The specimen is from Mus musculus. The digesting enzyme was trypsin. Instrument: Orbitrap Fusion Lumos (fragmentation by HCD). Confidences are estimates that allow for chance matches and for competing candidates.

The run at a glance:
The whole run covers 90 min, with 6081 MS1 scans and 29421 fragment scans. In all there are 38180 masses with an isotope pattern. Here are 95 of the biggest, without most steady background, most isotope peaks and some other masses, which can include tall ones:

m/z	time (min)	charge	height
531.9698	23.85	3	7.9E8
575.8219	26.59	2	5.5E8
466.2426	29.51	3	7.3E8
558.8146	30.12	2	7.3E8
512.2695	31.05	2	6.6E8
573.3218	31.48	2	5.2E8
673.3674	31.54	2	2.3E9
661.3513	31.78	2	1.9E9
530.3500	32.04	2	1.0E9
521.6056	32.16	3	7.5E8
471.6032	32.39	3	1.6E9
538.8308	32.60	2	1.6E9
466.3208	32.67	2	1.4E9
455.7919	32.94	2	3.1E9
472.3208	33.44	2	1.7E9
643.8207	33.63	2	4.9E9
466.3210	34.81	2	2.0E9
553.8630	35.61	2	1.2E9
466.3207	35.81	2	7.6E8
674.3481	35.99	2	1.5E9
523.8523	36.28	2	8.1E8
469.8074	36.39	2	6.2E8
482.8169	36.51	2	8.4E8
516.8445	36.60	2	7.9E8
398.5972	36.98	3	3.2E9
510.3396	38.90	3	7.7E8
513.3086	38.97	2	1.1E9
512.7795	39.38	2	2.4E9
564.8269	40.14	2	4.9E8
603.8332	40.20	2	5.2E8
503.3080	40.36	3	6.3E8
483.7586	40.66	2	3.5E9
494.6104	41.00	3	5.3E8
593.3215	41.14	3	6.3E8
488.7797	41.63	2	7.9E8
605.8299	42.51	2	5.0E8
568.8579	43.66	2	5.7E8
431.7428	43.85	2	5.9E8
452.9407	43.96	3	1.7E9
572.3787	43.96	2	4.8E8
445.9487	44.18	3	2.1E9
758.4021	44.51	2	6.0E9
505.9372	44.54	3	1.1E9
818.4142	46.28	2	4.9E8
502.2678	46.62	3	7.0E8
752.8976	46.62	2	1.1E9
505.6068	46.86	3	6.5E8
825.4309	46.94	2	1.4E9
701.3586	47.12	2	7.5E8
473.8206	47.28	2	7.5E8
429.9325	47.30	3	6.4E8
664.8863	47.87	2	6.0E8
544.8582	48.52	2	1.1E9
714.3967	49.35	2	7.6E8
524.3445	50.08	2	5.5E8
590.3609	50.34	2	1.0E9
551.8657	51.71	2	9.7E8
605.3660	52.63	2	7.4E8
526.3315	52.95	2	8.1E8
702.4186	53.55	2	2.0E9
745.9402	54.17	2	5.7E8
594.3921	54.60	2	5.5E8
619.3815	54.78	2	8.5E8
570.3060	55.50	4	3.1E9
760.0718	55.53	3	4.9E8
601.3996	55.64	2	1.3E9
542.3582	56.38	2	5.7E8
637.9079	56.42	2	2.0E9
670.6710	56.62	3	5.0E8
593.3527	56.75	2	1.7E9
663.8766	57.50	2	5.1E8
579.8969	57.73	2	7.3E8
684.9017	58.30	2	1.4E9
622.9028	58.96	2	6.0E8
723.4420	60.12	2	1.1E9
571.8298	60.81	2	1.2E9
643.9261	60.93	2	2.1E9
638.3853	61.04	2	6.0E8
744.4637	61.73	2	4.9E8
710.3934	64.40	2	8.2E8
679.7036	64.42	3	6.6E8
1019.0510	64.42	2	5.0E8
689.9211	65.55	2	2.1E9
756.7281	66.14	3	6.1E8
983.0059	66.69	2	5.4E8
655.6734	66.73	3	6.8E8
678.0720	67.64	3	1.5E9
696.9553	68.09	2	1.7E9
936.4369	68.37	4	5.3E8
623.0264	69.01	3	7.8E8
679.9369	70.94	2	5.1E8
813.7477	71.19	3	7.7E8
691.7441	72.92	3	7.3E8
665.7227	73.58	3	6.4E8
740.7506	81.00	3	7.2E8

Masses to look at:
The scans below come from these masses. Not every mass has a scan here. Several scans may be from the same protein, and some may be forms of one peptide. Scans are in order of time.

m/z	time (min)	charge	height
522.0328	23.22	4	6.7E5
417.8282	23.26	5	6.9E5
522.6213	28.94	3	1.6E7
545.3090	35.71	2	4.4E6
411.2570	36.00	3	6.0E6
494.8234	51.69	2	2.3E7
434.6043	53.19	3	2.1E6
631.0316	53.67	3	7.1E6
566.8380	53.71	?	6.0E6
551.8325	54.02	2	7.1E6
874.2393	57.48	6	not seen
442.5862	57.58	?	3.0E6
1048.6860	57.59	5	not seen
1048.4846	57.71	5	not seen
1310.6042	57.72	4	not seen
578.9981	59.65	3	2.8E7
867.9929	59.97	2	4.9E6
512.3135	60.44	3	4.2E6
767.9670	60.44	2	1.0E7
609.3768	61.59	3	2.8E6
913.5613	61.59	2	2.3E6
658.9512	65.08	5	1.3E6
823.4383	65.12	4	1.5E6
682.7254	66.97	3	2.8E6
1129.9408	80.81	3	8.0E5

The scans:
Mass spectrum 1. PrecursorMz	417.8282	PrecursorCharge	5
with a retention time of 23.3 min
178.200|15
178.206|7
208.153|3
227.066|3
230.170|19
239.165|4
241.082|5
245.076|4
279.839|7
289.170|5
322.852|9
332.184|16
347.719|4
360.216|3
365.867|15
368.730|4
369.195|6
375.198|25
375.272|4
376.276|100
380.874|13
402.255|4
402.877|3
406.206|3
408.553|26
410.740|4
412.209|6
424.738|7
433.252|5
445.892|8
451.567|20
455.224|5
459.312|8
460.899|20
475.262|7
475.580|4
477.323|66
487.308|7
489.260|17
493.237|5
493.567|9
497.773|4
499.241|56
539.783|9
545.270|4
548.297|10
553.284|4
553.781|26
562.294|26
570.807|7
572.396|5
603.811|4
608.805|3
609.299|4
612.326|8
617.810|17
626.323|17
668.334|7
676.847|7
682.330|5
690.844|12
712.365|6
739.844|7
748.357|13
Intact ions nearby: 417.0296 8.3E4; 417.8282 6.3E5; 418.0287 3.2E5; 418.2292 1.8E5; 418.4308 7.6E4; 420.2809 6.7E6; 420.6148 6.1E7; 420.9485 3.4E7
Top candidate: [TMT6plex]-RGHREEEQEDLTK[TMT6plex]
Reliability: 0.99
Peak identities:
ion	m/z
y1	376.28
y2	477.32
b10^3	499.24
b7-NH3^2	553.78
b7^2	562.29
b7^3	375.20
b9^3	460.90
cleaved tag	230.17
b8-NH3^2	617.81
b8^2	626.32
b6-NH3^2	489.26
b6^3	332.18
b10^2	748.36
b9^2	690.84
y2-H2O	459.31
b10-NH3^2	739.84
b5-NH3^2	424.74
y3-H2O	572.40
b5^3	289.17
b9-NH3^2	682.33
b5^2	433.25
b4^2	368.73
internal ED	245.08
b6^2	497.77
b7-H2O^2	553.28
y2^2	239.17
b4-NH3^2	360.22
internal ED-H2O	227.07

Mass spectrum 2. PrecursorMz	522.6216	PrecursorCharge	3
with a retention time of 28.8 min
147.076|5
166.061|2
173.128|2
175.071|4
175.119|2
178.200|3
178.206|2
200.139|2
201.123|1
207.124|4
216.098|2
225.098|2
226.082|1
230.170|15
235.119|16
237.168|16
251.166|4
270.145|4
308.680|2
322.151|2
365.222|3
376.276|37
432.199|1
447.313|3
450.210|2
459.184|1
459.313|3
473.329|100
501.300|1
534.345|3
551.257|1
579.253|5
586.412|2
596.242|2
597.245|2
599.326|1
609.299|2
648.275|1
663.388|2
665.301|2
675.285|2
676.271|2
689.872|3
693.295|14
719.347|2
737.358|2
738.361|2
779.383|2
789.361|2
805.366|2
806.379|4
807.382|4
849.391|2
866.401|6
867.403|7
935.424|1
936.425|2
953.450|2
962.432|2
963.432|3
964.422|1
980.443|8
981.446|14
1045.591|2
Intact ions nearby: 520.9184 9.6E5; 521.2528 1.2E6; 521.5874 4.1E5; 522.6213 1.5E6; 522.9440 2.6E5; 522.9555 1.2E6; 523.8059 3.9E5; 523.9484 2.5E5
Top candidate: SSLPHSQENLPK[TMT6plex]
Reliability: 0.99
Peak identities:
ion	m/z
y2	473.33
y1	376.28
y2^2	237.17
internal PH	235.12
cleaved tag	230.17
internal PHSQEN	693.30
b9	980.44
b8	866.40
internal PHSQE	579.25
a2	147.08
internal PH-CO	207.12
b3-H2O	270.15
b2	175.07
internal PHS	322.15
internal PHSQ	450.21
b6	609.30
b7-H2O	719.35
b9-H2O	962.43
internal SL-CO	173.13
internal SQ	216.10
b7	737.36
y3	586.41
internal HS	225.10
internal SL	201.12
internal SQEN	459.18

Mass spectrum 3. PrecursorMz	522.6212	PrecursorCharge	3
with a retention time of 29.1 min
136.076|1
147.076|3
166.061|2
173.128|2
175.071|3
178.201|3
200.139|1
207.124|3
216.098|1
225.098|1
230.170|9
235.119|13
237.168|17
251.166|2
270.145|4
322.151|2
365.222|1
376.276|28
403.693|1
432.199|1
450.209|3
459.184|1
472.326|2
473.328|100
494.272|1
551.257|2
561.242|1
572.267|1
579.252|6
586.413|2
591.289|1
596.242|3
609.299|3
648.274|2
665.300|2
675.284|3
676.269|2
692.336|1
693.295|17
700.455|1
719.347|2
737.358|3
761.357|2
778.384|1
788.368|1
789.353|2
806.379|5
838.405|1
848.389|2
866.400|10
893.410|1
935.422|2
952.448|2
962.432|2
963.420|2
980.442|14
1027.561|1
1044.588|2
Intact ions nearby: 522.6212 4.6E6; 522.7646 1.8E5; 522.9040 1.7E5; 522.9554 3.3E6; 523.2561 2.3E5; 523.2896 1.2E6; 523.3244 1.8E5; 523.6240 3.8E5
Same precursor as scan 2 and at about the same time. The peaks in common include scan 2's b6, b7, b8, b9, y1, y2, y2^2 and y3.
Top candidate: SSLPHSQENLPK[TMT6plex]
Reliability: 0.99
Peak identities:
ion	m/z
y2	473.33
y1	376.28
internal PHSQEN	693.30
y2^2	237.17
b9	980.44
internal PH	235.12
b8	866.40
cleaved tag	230.17
internal PHSQE	579.25
b3-H2O	270.15
b7	737.36
b2	175.07
internal PH-CO	207.12
a2	147.08
b6	609.30
internal PHSQ	450.21
b7-H2O	719.35
b9-H2O	962.43
a9	952.45
y3	586.41
b8-H2O	848.39
b9-NH3	963.42
y7	1044.59
internal PHS	322.15
a8	838.41
internal SQ	216.10
y7-NH3	1027.56
internal SQEN	459.18
y4	700.46
internal HS	225.10
b6-H2O	591.29

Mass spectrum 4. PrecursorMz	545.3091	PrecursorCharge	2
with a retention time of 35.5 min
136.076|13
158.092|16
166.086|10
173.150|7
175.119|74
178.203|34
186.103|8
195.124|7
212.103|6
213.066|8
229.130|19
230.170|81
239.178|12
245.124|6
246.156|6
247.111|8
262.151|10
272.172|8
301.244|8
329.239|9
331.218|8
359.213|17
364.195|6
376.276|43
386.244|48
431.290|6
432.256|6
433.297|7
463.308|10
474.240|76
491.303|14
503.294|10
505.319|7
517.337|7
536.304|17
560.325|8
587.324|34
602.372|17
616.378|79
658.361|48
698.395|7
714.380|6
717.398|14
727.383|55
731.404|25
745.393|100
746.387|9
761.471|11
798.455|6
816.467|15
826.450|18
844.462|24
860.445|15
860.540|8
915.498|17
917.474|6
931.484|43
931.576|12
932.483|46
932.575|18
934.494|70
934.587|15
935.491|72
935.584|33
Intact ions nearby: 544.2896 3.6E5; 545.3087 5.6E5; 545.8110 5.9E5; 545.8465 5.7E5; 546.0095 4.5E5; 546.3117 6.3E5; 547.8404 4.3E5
Top candidate: [TMT6plex]-EDIASVAR
Reliability: 0.99
Peak identities:
ion	m/z
b5	745.39
cleaved tag	230.17
y6	616.38
b2	474.24
y1	175.12
b5-H2O	727.38
b4	658.36
b3	587.32
y7	731.40
b6	844.46
y2-NH3	229.13
b6-H2O	826.45
b7	915.50
prec-H2O^2	536.30
b1	359.21
y1-NH3	158.09
a6	816.47
a5	717.40
y5	503.29
a1	331.22
y7-NH3	714.38
y4	432.26
y2	246.16

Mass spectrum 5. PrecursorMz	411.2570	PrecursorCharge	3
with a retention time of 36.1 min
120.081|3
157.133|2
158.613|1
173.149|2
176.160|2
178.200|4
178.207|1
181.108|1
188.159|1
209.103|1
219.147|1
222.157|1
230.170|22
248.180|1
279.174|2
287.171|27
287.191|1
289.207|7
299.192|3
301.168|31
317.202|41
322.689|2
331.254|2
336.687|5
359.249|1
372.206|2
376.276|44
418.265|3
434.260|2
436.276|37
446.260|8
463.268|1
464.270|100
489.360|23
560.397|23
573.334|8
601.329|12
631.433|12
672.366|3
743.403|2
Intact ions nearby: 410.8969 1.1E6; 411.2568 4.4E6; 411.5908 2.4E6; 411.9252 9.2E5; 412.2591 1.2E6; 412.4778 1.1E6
Top candidate: [TMT6plex]-NWAAAIK[TMT6plex]
Reliability: 0.55
Not ruled out: [TMT6plex]-NWAAIAK[TMT6plex] (0.15)
These differ by one swap of neighbours.
Peak identities for the first candidate:
ion	m/z
y1	376.28
y2	489.36
y3	560.40
cleaved tag	230.17
b3	601.33
y4	631.43
a3	573.33
b4	672.37
b5	743.40
y1-NH3	359.25

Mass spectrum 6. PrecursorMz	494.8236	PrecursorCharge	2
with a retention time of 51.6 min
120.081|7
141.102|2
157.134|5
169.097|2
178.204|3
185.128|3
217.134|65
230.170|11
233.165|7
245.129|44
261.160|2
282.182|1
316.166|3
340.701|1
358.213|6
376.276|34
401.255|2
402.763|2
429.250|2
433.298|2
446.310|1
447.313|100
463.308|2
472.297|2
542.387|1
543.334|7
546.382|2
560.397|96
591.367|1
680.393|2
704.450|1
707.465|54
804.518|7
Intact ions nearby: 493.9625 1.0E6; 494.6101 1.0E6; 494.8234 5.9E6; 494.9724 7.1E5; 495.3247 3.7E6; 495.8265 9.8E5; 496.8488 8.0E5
Top candidate: LAPFIAK[TMT6plex]
Reliability: 0.80
Not ruled out: IAPFIAK[TMT6plex] (0.15)
These differ only by I and L, which have the same mass.
Peak identities for the first candidate:
ion	m/z
y2	447.31
y3	560.40
internal PF-CO	217.13
y4	707.47
internal PF	245.13
y1	376.28
cleaved tag	230.17
y5	804.52
imm F	120.08
internal FI-CO	233.17
internal PFI	358.21
a2	157.13
b2	185.13
internal APF	316.17
internal AP	169.10
internal AP-CO	141.10
b4	429.25
internal FI	261.16
y5^2	402.76
a4	401.26
b3	282.18
y3-H2O	542.39

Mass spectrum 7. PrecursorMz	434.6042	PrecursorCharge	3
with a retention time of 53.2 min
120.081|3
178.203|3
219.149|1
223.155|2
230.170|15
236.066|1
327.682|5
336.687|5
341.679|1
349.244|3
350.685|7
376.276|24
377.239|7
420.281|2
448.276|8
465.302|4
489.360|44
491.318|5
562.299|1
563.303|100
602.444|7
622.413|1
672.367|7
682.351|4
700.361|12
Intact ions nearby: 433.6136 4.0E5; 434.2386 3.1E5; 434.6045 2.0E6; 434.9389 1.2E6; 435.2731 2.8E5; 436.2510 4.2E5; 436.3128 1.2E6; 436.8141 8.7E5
Top candidate: [TMT6plex]-FADHILK[TMT6plex]
Reliability: 0.99
Peak identities:
ion	m/z
b3	563.30
y2	489.36
y1	376.28
cleaved tag	230.17
b4	700.36
b2	448.28
y3	602.44
b1	377.24
b4^2	350.69
a4	672.37
b4-H2O	682.35
a1	349.24
imm F	120.08
a2	420.28
b4-H2O^2	341.68

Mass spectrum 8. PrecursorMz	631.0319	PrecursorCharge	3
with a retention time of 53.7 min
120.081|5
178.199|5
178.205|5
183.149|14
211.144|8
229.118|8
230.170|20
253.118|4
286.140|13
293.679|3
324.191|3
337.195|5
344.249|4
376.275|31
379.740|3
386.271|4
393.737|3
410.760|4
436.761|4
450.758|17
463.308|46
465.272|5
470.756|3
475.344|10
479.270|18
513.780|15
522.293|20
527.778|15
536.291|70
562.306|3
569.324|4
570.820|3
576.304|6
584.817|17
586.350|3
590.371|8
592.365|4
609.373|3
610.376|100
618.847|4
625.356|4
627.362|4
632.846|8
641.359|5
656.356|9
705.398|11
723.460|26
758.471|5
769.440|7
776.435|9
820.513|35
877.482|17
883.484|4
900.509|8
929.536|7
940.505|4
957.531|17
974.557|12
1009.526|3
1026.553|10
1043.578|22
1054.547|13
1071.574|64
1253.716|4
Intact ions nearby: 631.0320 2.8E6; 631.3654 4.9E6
Top candidate: [TMT6plex]-RAESLNGNPLFSK[TMT6plex]
Reliability: 0.99
Peak identities:
ion	m/z
y3	610.38
b8^2	536.29
b8	1071.57
y2	463.31
y5	820.51
y1	376.28
y4	723.46
a8	1043.58
cleaved tag	230.17
b7^2	479.27
b6^2	450.76
b7	957.53
b9^2	584.82
b8-NH3^2	527.78
internal PL-CO	183.15
b8-NH3	1054.55
y7-NH3	974.56
b4-NH3	656.36
internal PL	211.14
b6	900.51
b10-NH3^2	632.85
a7	929.54
b5-NH3	769.44
b9-NH3^2	576.30
imm F	120.08
b10^2	641.36
b4^2	337.20
b7-NH3	940.51
prec-NH3^3	625.36
b3-NH3	569.32
y5^2	410.76
b6-NH3	883.48
b1	386.27
y3-H2O	592.37
b3	586.35
b5^2	393.74
b3^2	293.68
b7-NH3^2	470.76

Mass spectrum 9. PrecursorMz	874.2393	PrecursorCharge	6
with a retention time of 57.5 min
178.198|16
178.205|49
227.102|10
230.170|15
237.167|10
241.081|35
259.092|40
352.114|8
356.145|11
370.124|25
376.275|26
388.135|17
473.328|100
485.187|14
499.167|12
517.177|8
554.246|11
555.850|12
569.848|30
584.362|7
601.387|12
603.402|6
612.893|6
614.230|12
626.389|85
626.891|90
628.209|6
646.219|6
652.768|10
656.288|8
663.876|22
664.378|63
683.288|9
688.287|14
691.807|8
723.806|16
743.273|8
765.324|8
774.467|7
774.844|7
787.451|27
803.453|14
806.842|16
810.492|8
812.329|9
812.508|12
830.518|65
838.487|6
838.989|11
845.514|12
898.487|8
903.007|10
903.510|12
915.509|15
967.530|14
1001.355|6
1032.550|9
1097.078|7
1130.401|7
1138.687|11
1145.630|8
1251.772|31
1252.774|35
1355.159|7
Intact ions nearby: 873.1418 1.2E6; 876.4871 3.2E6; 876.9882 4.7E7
Top candidate: [TMT6plex]-EEK[TMT6plex]PPVLPPTEEEEEEEEEPEEEEEEEEEEEVQGEQPK[TMT6plex] isolated at M+2
Reliability: 0.90
Peak identities:
ion	m/z
y2	473.33
b7^2 isotope	626.89
b7^2	626.39
b7 isotope	1252.77
b7	1251.77
b6^2	569.85
y5	787.45
y1	376.28
internal EEE-H2O	370.12
internal EEE	388.14
cleaved tag	230.17
y6	915.51
internal EEEP	485.19
b13^2	967.53
b12^2 isotope	903.51
internal PEEEE	614.23
y3	601.39
b3	845.51
b11^2 isotope	838.99
b6	1138.69
internal EEP	356.15
internal PPTEE	554.25
b12^2	903.01
y2^2	237.17
internal PPTEEE	683.29
internal EEEE	517.18
internal PEEEEE	743.27
y6-NH3	898.49
y3-NH3	584.36
b11^2	838.49

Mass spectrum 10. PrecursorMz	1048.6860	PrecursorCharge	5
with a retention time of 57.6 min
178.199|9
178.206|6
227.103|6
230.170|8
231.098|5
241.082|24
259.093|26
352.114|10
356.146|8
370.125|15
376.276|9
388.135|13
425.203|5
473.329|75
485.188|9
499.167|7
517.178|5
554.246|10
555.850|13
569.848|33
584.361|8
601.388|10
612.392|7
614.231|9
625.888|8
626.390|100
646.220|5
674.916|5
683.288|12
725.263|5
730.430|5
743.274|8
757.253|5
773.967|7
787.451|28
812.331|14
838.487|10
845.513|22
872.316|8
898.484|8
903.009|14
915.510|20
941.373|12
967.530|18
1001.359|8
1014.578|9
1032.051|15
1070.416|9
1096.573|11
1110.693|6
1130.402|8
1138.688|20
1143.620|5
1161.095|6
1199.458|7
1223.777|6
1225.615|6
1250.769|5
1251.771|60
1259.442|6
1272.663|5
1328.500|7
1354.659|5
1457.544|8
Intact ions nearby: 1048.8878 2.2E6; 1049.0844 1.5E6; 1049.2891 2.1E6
Top candidate: [TMT6plex]-EEK[TMT6plex]PPVLPPTEEEEEEEEEPEEEEEEEEEEEVQGEQPK[TMT6plex] isolated at M+1
Reliability: 0.99
Peak identities:
ion	m/z
b7^2	626.39
y2	473.33
b7	1251.77
b6^2	569.85
y5	787.45
internal EE	259.09
internal EE-H2O	241.08
b3	845.51
b6	1138.69
y6	915.51
b13^2	967.53
internal EEE-H2O	370.13
b14^2	1032.05
b12^2	903.01
internal EEE	388.14
internal PPTEEE	683.29
b15^2	1096.57
internal PPTEE	554.25
y3	601.39
b11^2	838.49
y1	376.28
internal EEEP	485.19
internal PEEEE	614.23
y7	1014.58
y3-NH3	584.36
y6-NH3	898.48
internal EEP	356.15
cleaved tag	230.17
internal PEEEEE	743.27
b10^2	773.97
b16^2	1161.10
a6	1110.69
internal EP	227.10
a7	1223.78
b17^2	1225.62
y8	1143.62
internal PPTE	425.20
b19^2	1354.66
y4	730.43
b8^2	674.92
y9	1272.66
internal EEEE	517.18
internal TE	231.10

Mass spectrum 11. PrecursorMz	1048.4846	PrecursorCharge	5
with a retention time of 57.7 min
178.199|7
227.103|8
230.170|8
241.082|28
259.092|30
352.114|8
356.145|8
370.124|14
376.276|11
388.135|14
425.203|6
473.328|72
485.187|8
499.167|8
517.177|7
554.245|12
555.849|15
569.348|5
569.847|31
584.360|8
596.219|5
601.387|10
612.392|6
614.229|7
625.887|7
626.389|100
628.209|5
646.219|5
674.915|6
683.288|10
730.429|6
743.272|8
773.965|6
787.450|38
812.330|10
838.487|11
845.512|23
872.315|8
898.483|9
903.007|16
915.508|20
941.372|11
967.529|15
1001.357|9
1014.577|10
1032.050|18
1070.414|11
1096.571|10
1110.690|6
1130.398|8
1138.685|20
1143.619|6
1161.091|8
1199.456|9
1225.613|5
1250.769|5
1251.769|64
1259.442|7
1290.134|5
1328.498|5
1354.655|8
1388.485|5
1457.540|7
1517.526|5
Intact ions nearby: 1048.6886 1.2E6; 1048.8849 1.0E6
Top candidate: [TMT6plex]-EEK[TMT6plex]PPVLPPTEEEEEEEEEPEEEEEEEEEEEVQGEQPK[TMT6plex]
Reliability: 0.99
Peak identities:
ion	m/z
b7^2	626.39
y2	473.33
b7	1251.77
y5	787.45
b6^2	569.85
internal EE	259.09
internal EE-H2O	241.08
b3	845.51
y6	915.51
b6	1138.69
b14^2	1032.05
b12^2	903.01
b13^2	967.53
internal EEE	388.14
internal EEE-H2O	370.12
internal PPTEE	554.25
y1	376.28
b11^2	838.49
internal PPTEEE	683.29
b15^2	1096.57
y7	1014.58
y3	601.39
y6-NH3	898.48
cleaved tag	230.17
y3-NH3	584.36
internal EP	227.10
internal PEEEEE	743.27
internal EEEP	485.19
b19^2	1354.66
b16^2	1161.09
internal EEP	356.15
internal PEEEE	614.23
internal EEEE	517.18
b8^2	674.92
b10^2	773.97
y4	730.43
internal PPTE	425.20
y8	1143.62
a6	1110.69
b18^2	1290.13
b17^2	1225.61

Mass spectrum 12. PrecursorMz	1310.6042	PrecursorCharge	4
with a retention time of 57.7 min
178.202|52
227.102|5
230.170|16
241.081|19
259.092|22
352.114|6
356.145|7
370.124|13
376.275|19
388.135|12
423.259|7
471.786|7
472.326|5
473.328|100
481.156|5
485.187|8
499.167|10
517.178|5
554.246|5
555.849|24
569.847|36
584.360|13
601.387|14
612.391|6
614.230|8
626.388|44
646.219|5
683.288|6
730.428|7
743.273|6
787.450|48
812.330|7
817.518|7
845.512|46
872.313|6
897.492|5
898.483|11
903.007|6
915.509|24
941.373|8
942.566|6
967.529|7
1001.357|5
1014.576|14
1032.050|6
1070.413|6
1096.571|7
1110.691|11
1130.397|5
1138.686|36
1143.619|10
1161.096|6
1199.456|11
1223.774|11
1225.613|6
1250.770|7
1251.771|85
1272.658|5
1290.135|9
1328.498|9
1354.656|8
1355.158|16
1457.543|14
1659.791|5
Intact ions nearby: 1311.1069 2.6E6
Top candidate: [TMT6plex]-EEK[TMT6plex]PPVLPPTEEEEEEEEEPEEEEEEEEEEEVQGEQPK[TMT6plex] isolated at M+1
Reliability: 0.99
Peak identities:
ion	m/z
y2	473.33
b7	1251.77
y5	787.45
b3	845.51
b7^2	626.39
b6^2	569.85
b6	1138.69
y6	915.51
internal EE	259.09
internal EE-H2O	241.08
y1	376.28
b19^2 isotope	1355.16
cleaved tag	230.17
y3	601.39
y7	1014.58
internal EEE-H2O	370.12
y3-NH3	584.36
internal EEE	388.14
a7	1223.77
y6-NH3	898.48
a6	1110.69
y8	1143.62
b18^2	1290.14
internal PEEEE	614.23
b19^2	1354.66
internal EEEP	485.19
internal EEP	356.15
b15^2	1096.57
y4	730.43
a3	817.52
b13^2	967.53
b4^2	471.79
b3^2	423.26
b16^2	1161.10
b17^2	1225.61
b12^2	903.01
internal PPTEEE	683.29
b14^2	1032.05
b4	942.57
internal PEEEEE	743.27
y9	1272.66
y6-H2O	897.49
internal PPTEE	554.25
internal EP	227.10
internal EEEE	517.18
y12	1659.79

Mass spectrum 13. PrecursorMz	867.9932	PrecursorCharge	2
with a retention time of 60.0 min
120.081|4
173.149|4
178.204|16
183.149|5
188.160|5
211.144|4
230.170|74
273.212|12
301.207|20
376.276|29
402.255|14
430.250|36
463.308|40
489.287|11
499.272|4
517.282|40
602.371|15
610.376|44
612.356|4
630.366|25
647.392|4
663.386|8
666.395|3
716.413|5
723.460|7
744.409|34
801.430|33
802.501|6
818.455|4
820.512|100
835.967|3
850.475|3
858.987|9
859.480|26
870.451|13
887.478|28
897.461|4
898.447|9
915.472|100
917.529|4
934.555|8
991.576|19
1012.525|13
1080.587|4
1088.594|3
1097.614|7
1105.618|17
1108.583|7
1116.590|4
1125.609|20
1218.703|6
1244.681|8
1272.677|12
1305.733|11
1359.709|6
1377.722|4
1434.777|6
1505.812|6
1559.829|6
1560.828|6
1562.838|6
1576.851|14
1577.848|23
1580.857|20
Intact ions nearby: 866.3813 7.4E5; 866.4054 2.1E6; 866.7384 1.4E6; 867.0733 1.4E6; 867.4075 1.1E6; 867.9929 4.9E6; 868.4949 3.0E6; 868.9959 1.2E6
Against scan 8, the neutral mass is about 156.10 Da lighter. Recurring here: that scan's y1, y2, y3, y4 and y5. Moved by the same mass: scan 8's b3 to 430.25 (b2 here), b6 to 744.41 (b5 here), b7 to 801.43 (b6 here), b8 to 915.47 (b7 here).
Top candidate: [TMT6plex]-AESLNGNPLFSK[TMT6plex]
Reliability: 0.99
Peak identities:
ion	m/z
b7	915.47
y5	820.51
cleaved tag	230.17
y3	610.38
b3	517.28
y2	463.31
b2	430.25
b5	744.41
b6	801.43
y1	376.28
a7	887.48
prec-NH3^2	859.48
b4	630.37
b9	1125.61
b1	301.21
y7	991.58
y8	1105.62
a4	602.37
a2	402.26
b8	1012.53
a1	273.21
b10	1272.68
y10	1305.73
a3	489.29
b7-NH3	898.45
prec-H2O^2	858.99
y6	934.56
a10	1244.68
b9-NH3	1108.58
a9	1097.61
y4	723.46
y9	1218.70
y5-H2O	802.50
b11	1359.71
y11	1434.78
internal PL-CO	183.15
a5	716.41
b4-H2O	612.36
b7-H2O	897.46
imm F	120.08
b3-H2O	499.27
y6-NH3	917.53
internal PL	211.14
y8-NH3	1088.59

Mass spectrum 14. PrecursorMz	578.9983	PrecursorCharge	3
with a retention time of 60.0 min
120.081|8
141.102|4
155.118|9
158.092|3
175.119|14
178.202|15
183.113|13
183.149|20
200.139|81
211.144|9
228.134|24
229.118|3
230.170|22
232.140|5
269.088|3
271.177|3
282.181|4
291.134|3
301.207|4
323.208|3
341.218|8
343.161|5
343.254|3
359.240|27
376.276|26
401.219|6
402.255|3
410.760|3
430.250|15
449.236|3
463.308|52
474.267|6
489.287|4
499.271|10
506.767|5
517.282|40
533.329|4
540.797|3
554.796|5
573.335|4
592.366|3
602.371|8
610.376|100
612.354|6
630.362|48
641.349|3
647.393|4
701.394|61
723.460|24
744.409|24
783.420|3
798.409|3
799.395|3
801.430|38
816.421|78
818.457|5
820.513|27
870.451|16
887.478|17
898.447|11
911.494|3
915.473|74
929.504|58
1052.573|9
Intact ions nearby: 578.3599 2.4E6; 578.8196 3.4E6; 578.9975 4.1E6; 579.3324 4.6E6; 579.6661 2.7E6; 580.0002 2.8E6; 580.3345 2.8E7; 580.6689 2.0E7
The same neutral mass as scan 13, at another charge and at about the same time. The peaks in common include that scan's b5, b6, b7, y1, y2, y3, y4 and y5.
Top candidate: [TMT6plex]-AESLNGNPLFSK[TMT6plex]
Reliability: 0.99
Peak identities:
ion	m/z
y3	610.38
internal LN-CO	200.14
b7	915.47
y2	463.31
b4	630.36
b3	517.28
b6	801.43
y5	820.51
y1	376.28
b5	744.41
internal LN	228.13
y4	723.46
cleaved tag	230.17
internal PL-CO	183.15
a7	887.48
b2	430.25
b7-NH3	898.45
b3-H2O	499.27
internal PL	211.14
a4	602.37
imm F	120.08
b4-H2O	612.35
b1	301.21
a3	489.29
b6-H2O	783.42
y3-H2O	592.37
a2	402.26
y5^2	410.76

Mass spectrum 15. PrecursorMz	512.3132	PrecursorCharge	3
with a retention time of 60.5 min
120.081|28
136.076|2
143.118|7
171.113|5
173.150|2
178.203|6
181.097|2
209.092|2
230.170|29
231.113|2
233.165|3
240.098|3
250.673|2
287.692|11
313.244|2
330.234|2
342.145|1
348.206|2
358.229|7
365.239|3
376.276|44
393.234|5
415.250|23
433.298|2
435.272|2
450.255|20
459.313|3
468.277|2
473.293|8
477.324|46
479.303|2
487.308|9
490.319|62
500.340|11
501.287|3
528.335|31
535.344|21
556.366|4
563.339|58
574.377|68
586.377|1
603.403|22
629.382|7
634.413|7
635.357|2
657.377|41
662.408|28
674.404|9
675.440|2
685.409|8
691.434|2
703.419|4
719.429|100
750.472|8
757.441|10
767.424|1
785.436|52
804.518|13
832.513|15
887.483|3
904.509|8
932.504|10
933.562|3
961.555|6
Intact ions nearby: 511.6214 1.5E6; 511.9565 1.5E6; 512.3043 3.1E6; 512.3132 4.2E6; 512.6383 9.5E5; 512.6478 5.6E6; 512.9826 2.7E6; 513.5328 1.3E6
Top candidate: [TMT6plex]-YGLVGLEPTK[TMT6plex]
Reliability: 0.99
Peak identities:
ion	m/z
b5	719.43
y3	574.38
b3	563.34
y2	477.32
y1	376.28
cleaved tag	230.17
b4	662.41
a3	535.34
b2	450.26
b6	832.51
a6	804.52
y3^2	287.69
y4-H2O	685.41
a4	634.41
internal GL-CO	143.12
b7	961.56
b1	393.23
internal GL	171.11
y4	703.42
y3-H2O	556.37
y2-H2O	459.31
a1	365.24
a7	933.56
imm Y	136.08
a5	691.43

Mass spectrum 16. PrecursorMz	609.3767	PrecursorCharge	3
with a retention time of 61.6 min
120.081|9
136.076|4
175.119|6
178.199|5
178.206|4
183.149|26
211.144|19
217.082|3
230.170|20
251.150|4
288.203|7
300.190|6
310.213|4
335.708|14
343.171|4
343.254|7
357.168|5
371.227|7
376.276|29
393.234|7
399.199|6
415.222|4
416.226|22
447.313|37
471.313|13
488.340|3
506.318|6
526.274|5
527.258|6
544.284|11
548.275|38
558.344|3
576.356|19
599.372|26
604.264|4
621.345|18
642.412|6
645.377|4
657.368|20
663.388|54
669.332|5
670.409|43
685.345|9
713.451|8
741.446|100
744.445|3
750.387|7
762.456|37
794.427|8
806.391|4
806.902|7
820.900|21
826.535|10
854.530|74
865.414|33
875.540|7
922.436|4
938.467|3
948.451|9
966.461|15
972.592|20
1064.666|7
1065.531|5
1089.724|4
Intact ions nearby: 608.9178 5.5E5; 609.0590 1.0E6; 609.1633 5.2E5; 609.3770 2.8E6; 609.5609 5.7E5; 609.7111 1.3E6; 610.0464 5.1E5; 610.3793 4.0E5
Top candidate: [TMT6plex]-LQQAALPIVSEAK[TMT6plex]
Reliability: 0.99
Peak identities:
ion	m/z
b5	741.45
b6	854.53
y4	663.39
b4	670.41
y2	447.31
y5	762.46
y1	376.28
internal LP-CO	183.15
b3	599.37
cleaved tag	230.17
y7	972.59
internal LP	211.14
y3	576.36
b2	471.31
a6	826.54
a5	713.45
y6	875.54
b8	1064.67
b1	343.25
internal IVS	300.19
internal QQAA	399.20
a4	642.41
internal PIV	310.21
y4-H2O	645.38
y3-H2O	558.34
internal SE	217.08
y5-H2O	744.45

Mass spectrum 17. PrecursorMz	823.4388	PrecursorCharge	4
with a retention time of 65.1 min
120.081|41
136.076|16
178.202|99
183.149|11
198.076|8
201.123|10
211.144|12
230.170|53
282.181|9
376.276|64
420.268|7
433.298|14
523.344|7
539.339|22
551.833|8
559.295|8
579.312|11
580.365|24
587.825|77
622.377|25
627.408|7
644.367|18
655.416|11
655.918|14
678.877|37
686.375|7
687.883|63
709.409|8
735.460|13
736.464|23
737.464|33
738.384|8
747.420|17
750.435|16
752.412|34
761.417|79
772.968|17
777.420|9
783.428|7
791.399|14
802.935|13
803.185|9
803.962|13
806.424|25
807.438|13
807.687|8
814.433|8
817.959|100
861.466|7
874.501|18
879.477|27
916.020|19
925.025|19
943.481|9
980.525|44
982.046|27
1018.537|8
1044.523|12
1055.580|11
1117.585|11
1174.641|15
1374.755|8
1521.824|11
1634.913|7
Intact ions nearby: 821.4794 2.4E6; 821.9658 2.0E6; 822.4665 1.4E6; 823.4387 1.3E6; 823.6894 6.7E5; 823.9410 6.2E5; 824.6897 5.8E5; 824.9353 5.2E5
Top candidate: RK[TMT6plex]PVEGYDISFLITNFHTEQM[Oxidation]YK[TMT6plex]
Reliability: 0.99
Peak identities:
ion	m/z
b12^2	817.96
b11^2	761.42
b8^2	587.83
y1	376.28
b10^2	687.88
cleaved tag	230.17
y6-CH4SO	980.53
imm F	120.08
b10-H2O^2	678.88
b11-H2O^2	752.41
y5-CH4SO	879.48
b15^2	982.05
y3-CH4SO	622.38
y2	539.34
b14-H2O^2	916.02
b14^2	925.03
b9^2	644.37
b13^2	874.50
imm Y	136.08
y4-CH4SO	750.44
b8	1174.64
prec-CH4SO^4	807.44
y6	1044.52
y7-CH4SO	1117.59
b8-NH3^2	579.31
b11	1521.82
b16^2	1055.58
internal IS	201.12
y5	943.48
b10	1374.76
prec-CH4SO^4 isotope	807.69
y4	814.43
b18^3	783.43
b5^2	420.27
y3	686.38
b12	1634.91

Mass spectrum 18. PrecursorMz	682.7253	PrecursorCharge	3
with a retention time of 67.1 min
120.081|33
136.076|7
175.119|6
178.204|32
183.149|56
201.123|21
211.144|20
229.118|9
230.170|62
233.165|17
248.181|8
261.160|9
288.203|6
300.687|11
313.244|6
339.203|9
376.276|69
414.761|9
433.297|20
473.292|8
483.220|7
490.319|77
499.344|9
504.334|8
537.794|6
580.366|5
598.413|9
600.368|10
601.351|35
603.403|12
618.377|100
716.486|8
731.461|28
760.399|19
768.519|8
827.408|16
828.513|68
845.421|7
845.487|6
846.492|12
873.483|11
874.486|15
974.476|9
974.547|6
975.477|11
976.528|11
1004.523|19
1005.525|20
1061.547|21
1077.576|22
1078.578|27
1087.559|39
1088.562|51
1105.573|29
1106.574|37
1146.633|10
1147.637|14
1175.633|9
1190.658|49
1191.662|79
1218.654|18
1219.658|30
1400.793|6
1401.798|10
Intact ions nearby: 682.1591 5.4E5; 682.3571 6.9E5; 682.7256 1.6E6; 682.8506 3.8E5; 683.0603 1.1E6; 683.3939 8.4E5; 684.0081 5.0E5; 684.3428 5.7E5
Top candidate: LFLDRDLMTLPIQNK[TMT6plex]
Reliability: 0.99
Peak identities:
ion	m/z
y3	618.38
y2	490.32
y1	376.28
y5	828.51
cleaved tag	230.17
internal LP-CO	183.15
b9-H2O isotope	1088.56
a10	1190.66
b9-H2O	1087.56
b9 isotope	1106.57
y3-NH3	601.35
imm F	120.08
b9	1105.57
y4	731.46
a9 isotope	1078.58
a9	1077.58
internal LD-CO	201.12
b8 isotope	1005.53
internal LP	211.14
b8	1004.52
b6	760.40
b10	1218.65
a2	233.17
a8	976.53
b7	873.48
y10	1401.80
y3-H2O	600.37
y5^2	414.76
internal PIQ	339.20
b2	261.16
internal LD	229.12
y2-NH3	473.29
a7	845.49

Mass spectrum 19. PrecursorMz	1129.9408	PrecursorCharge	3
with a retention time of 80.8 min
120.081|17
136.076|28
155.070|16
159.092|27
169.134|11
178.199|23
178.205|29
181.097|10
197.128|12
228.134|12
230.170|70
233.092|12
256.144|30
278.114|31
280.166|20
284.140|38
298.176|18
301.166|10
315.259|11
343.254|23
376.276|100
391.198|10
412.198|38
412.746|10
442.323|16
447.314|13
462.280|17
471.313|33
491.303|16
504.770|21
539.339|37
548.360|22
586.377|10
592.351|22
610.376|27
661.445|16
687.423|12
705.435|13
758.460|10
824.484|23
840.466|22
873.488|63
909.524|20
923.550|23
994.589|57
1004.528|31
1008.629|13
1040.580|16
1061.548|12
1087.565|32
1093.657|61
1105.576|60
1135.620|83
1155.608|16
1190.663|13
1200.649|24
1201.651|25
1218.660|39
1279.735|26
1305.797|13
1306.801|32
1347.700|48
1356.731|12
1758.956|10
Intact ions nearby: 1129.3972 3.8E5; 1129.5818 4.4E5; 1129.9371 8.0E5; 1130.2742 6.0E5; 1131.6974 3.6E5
Top candidate: [TMT6plex]-LVGSTADMTLPWQPVTLPDPEGFLTDK[TMT6plex] isolated at M+1
Reliability: 0.99
Peak identities:
ion	m/z
y1	376.28
y8	1135.62
cleaved tag	230.17
b7	873.49
b9	1105.58
y10	1347.70
b10	1218.66
internal PWQ	412.20
internal PW	284.14
b9-H2O	1087.57
b8	1004.53
internal PW-CO	256.14
imm W	159.09
b10-H2O isotope	1201.65
b10-H2O	1200.65
b1	343.25
y3	592.35
internal PVT-H2O	280.17
y6	909.52
internal PVT	298.18
imm F	120.08
b2	442.32
y2	491.30
y4	705.44
a10	1190.66
internal PV	197.13
b5	687.42
a1	315.26
internal PV-CO	169.13
b6	758.46
b4	586.38

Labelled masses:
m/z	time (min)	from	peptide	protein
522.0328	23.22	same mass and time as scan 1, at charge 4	[TMT6plex]-RGHREEEQEDLTK[TMT6plex]	Smarcc2
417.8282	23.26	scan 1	[TMT6plex]-RGHREEEQEDLTK[TMT6plex]	Smarcc2
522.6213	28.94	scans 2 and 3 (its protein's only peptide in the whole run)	SSLPHSQENLPK[TMT6plex]	Irf3 (rests on one peptide)
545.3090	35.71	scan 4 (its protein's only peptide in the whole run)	[TMT6plex]-EDIASVAR	Dhodh (rests on one peptide)
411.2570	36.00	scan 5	[TMT6plex]-NWAAAIK[TMT6plex] (uncertain)	-
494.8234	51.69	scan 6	LAPFIAK[TMT6plex] (I or L uncertain)	Fech (or a close relative)
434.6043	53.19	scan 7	[TMT6plex]-FADHILK[TMT6plex]	Fech
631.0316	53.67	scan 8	[TMT6plex]-RAESLNGNPLFSK[TMT6plex]	Fech
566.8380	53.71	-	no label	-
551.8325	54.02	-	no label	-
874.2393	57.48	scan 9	[TMT6plex]-EEK[TMT6plex]PPVLPPTEEEEEEEEEPEEEEEEEEEEEVQGEQPK[TMT6plex] isolated at M+2	a variant or close relative of Prkcsh
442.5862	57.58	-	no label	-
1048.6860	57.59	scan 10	[TMT6plex]-EEK[TMT6plex]PPVLPPTEEEEEEEEEPEEEEEEEEEEEVQGEQPK[TMT6plex] isolated at M+1	a variant or close relative of Prkcsh
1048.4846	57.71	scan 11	[TMT6plex]-EEK[TMT6plex]PPVLPPTEEEEEEEEEPEEEEEEEEEEEVQGEQPK[TMT6plex]	a variant or close relative of Prkcsh
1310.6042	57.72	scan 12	[TMT6plex]-EEK[TMT6plex]PPVLPPTEEEEEEEEEPEEEEEEEEEEEVQGEQPK[TMT6plex] isolated at M+1	a variant or close relative of Prkcsh
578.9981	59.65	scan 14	[TMT6plex]-AESLNGNPLFSK[TMT6plex]	Fech
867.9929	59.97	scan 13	[TMT6plex]-AESLNGNPLFSK[TMT6plex]	Fech
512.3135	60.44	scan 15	[TMT6plex]-YGLVGLEPTK[TMT6plex]	Spryd4
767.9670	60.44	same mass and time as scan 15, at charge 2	[TMT6plex]-YGLVGLEPTK[TMT6plex]	Spryd4
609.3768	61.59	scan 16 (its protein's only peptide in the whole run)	[TMT6plex]-LQQAALPIVSEAK[TMT6plex]	Ctrb1 (rests on one peptide)
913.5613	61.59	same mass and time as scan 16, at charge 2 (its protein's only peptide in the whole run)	[TMT6plex]-LQQAALPIVSEAK[TMT6plex]	Ctrb1 (rests on one peptide)
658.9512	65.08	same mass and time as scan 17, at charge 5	RK[TMT6plex]PVEGYDISFLITNFHTEQM[Oxidation]YK[TMT6plex]	Arpc4
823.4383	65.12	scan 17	RK[TMT6plex]PVEGYDISFLITNFHTEQM[Oxidation]YK[TMT6plex]	Arpc4
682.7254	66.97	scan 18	LFLDRDLMTLPIQNK[TMT6plex]	Fech
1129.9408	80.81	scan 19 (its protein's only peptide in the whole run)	[TMT6plex]-LVGSTADMTLPWQPVTLPDPEGFLTDK[TMT6plex] isolated at M+1	Irf3 (rests on one peptide)

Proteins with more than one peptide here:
- Scans 2, 3 and 19: 2 peptides of Interferon regulatory factor 3 (Irf3, P70671). These scans cover residues 130-141 and 222-248 of its 419 residues.
- Scans 6, 7, 8, 13, 14 and 18: 5 peptides of Ferrochelatase, mitochondrial (Fech, P22315). These scans cover residues 91-112, 236-242 and 366-378 of its 422 residues. 1 of the peptides could also come from a close relative.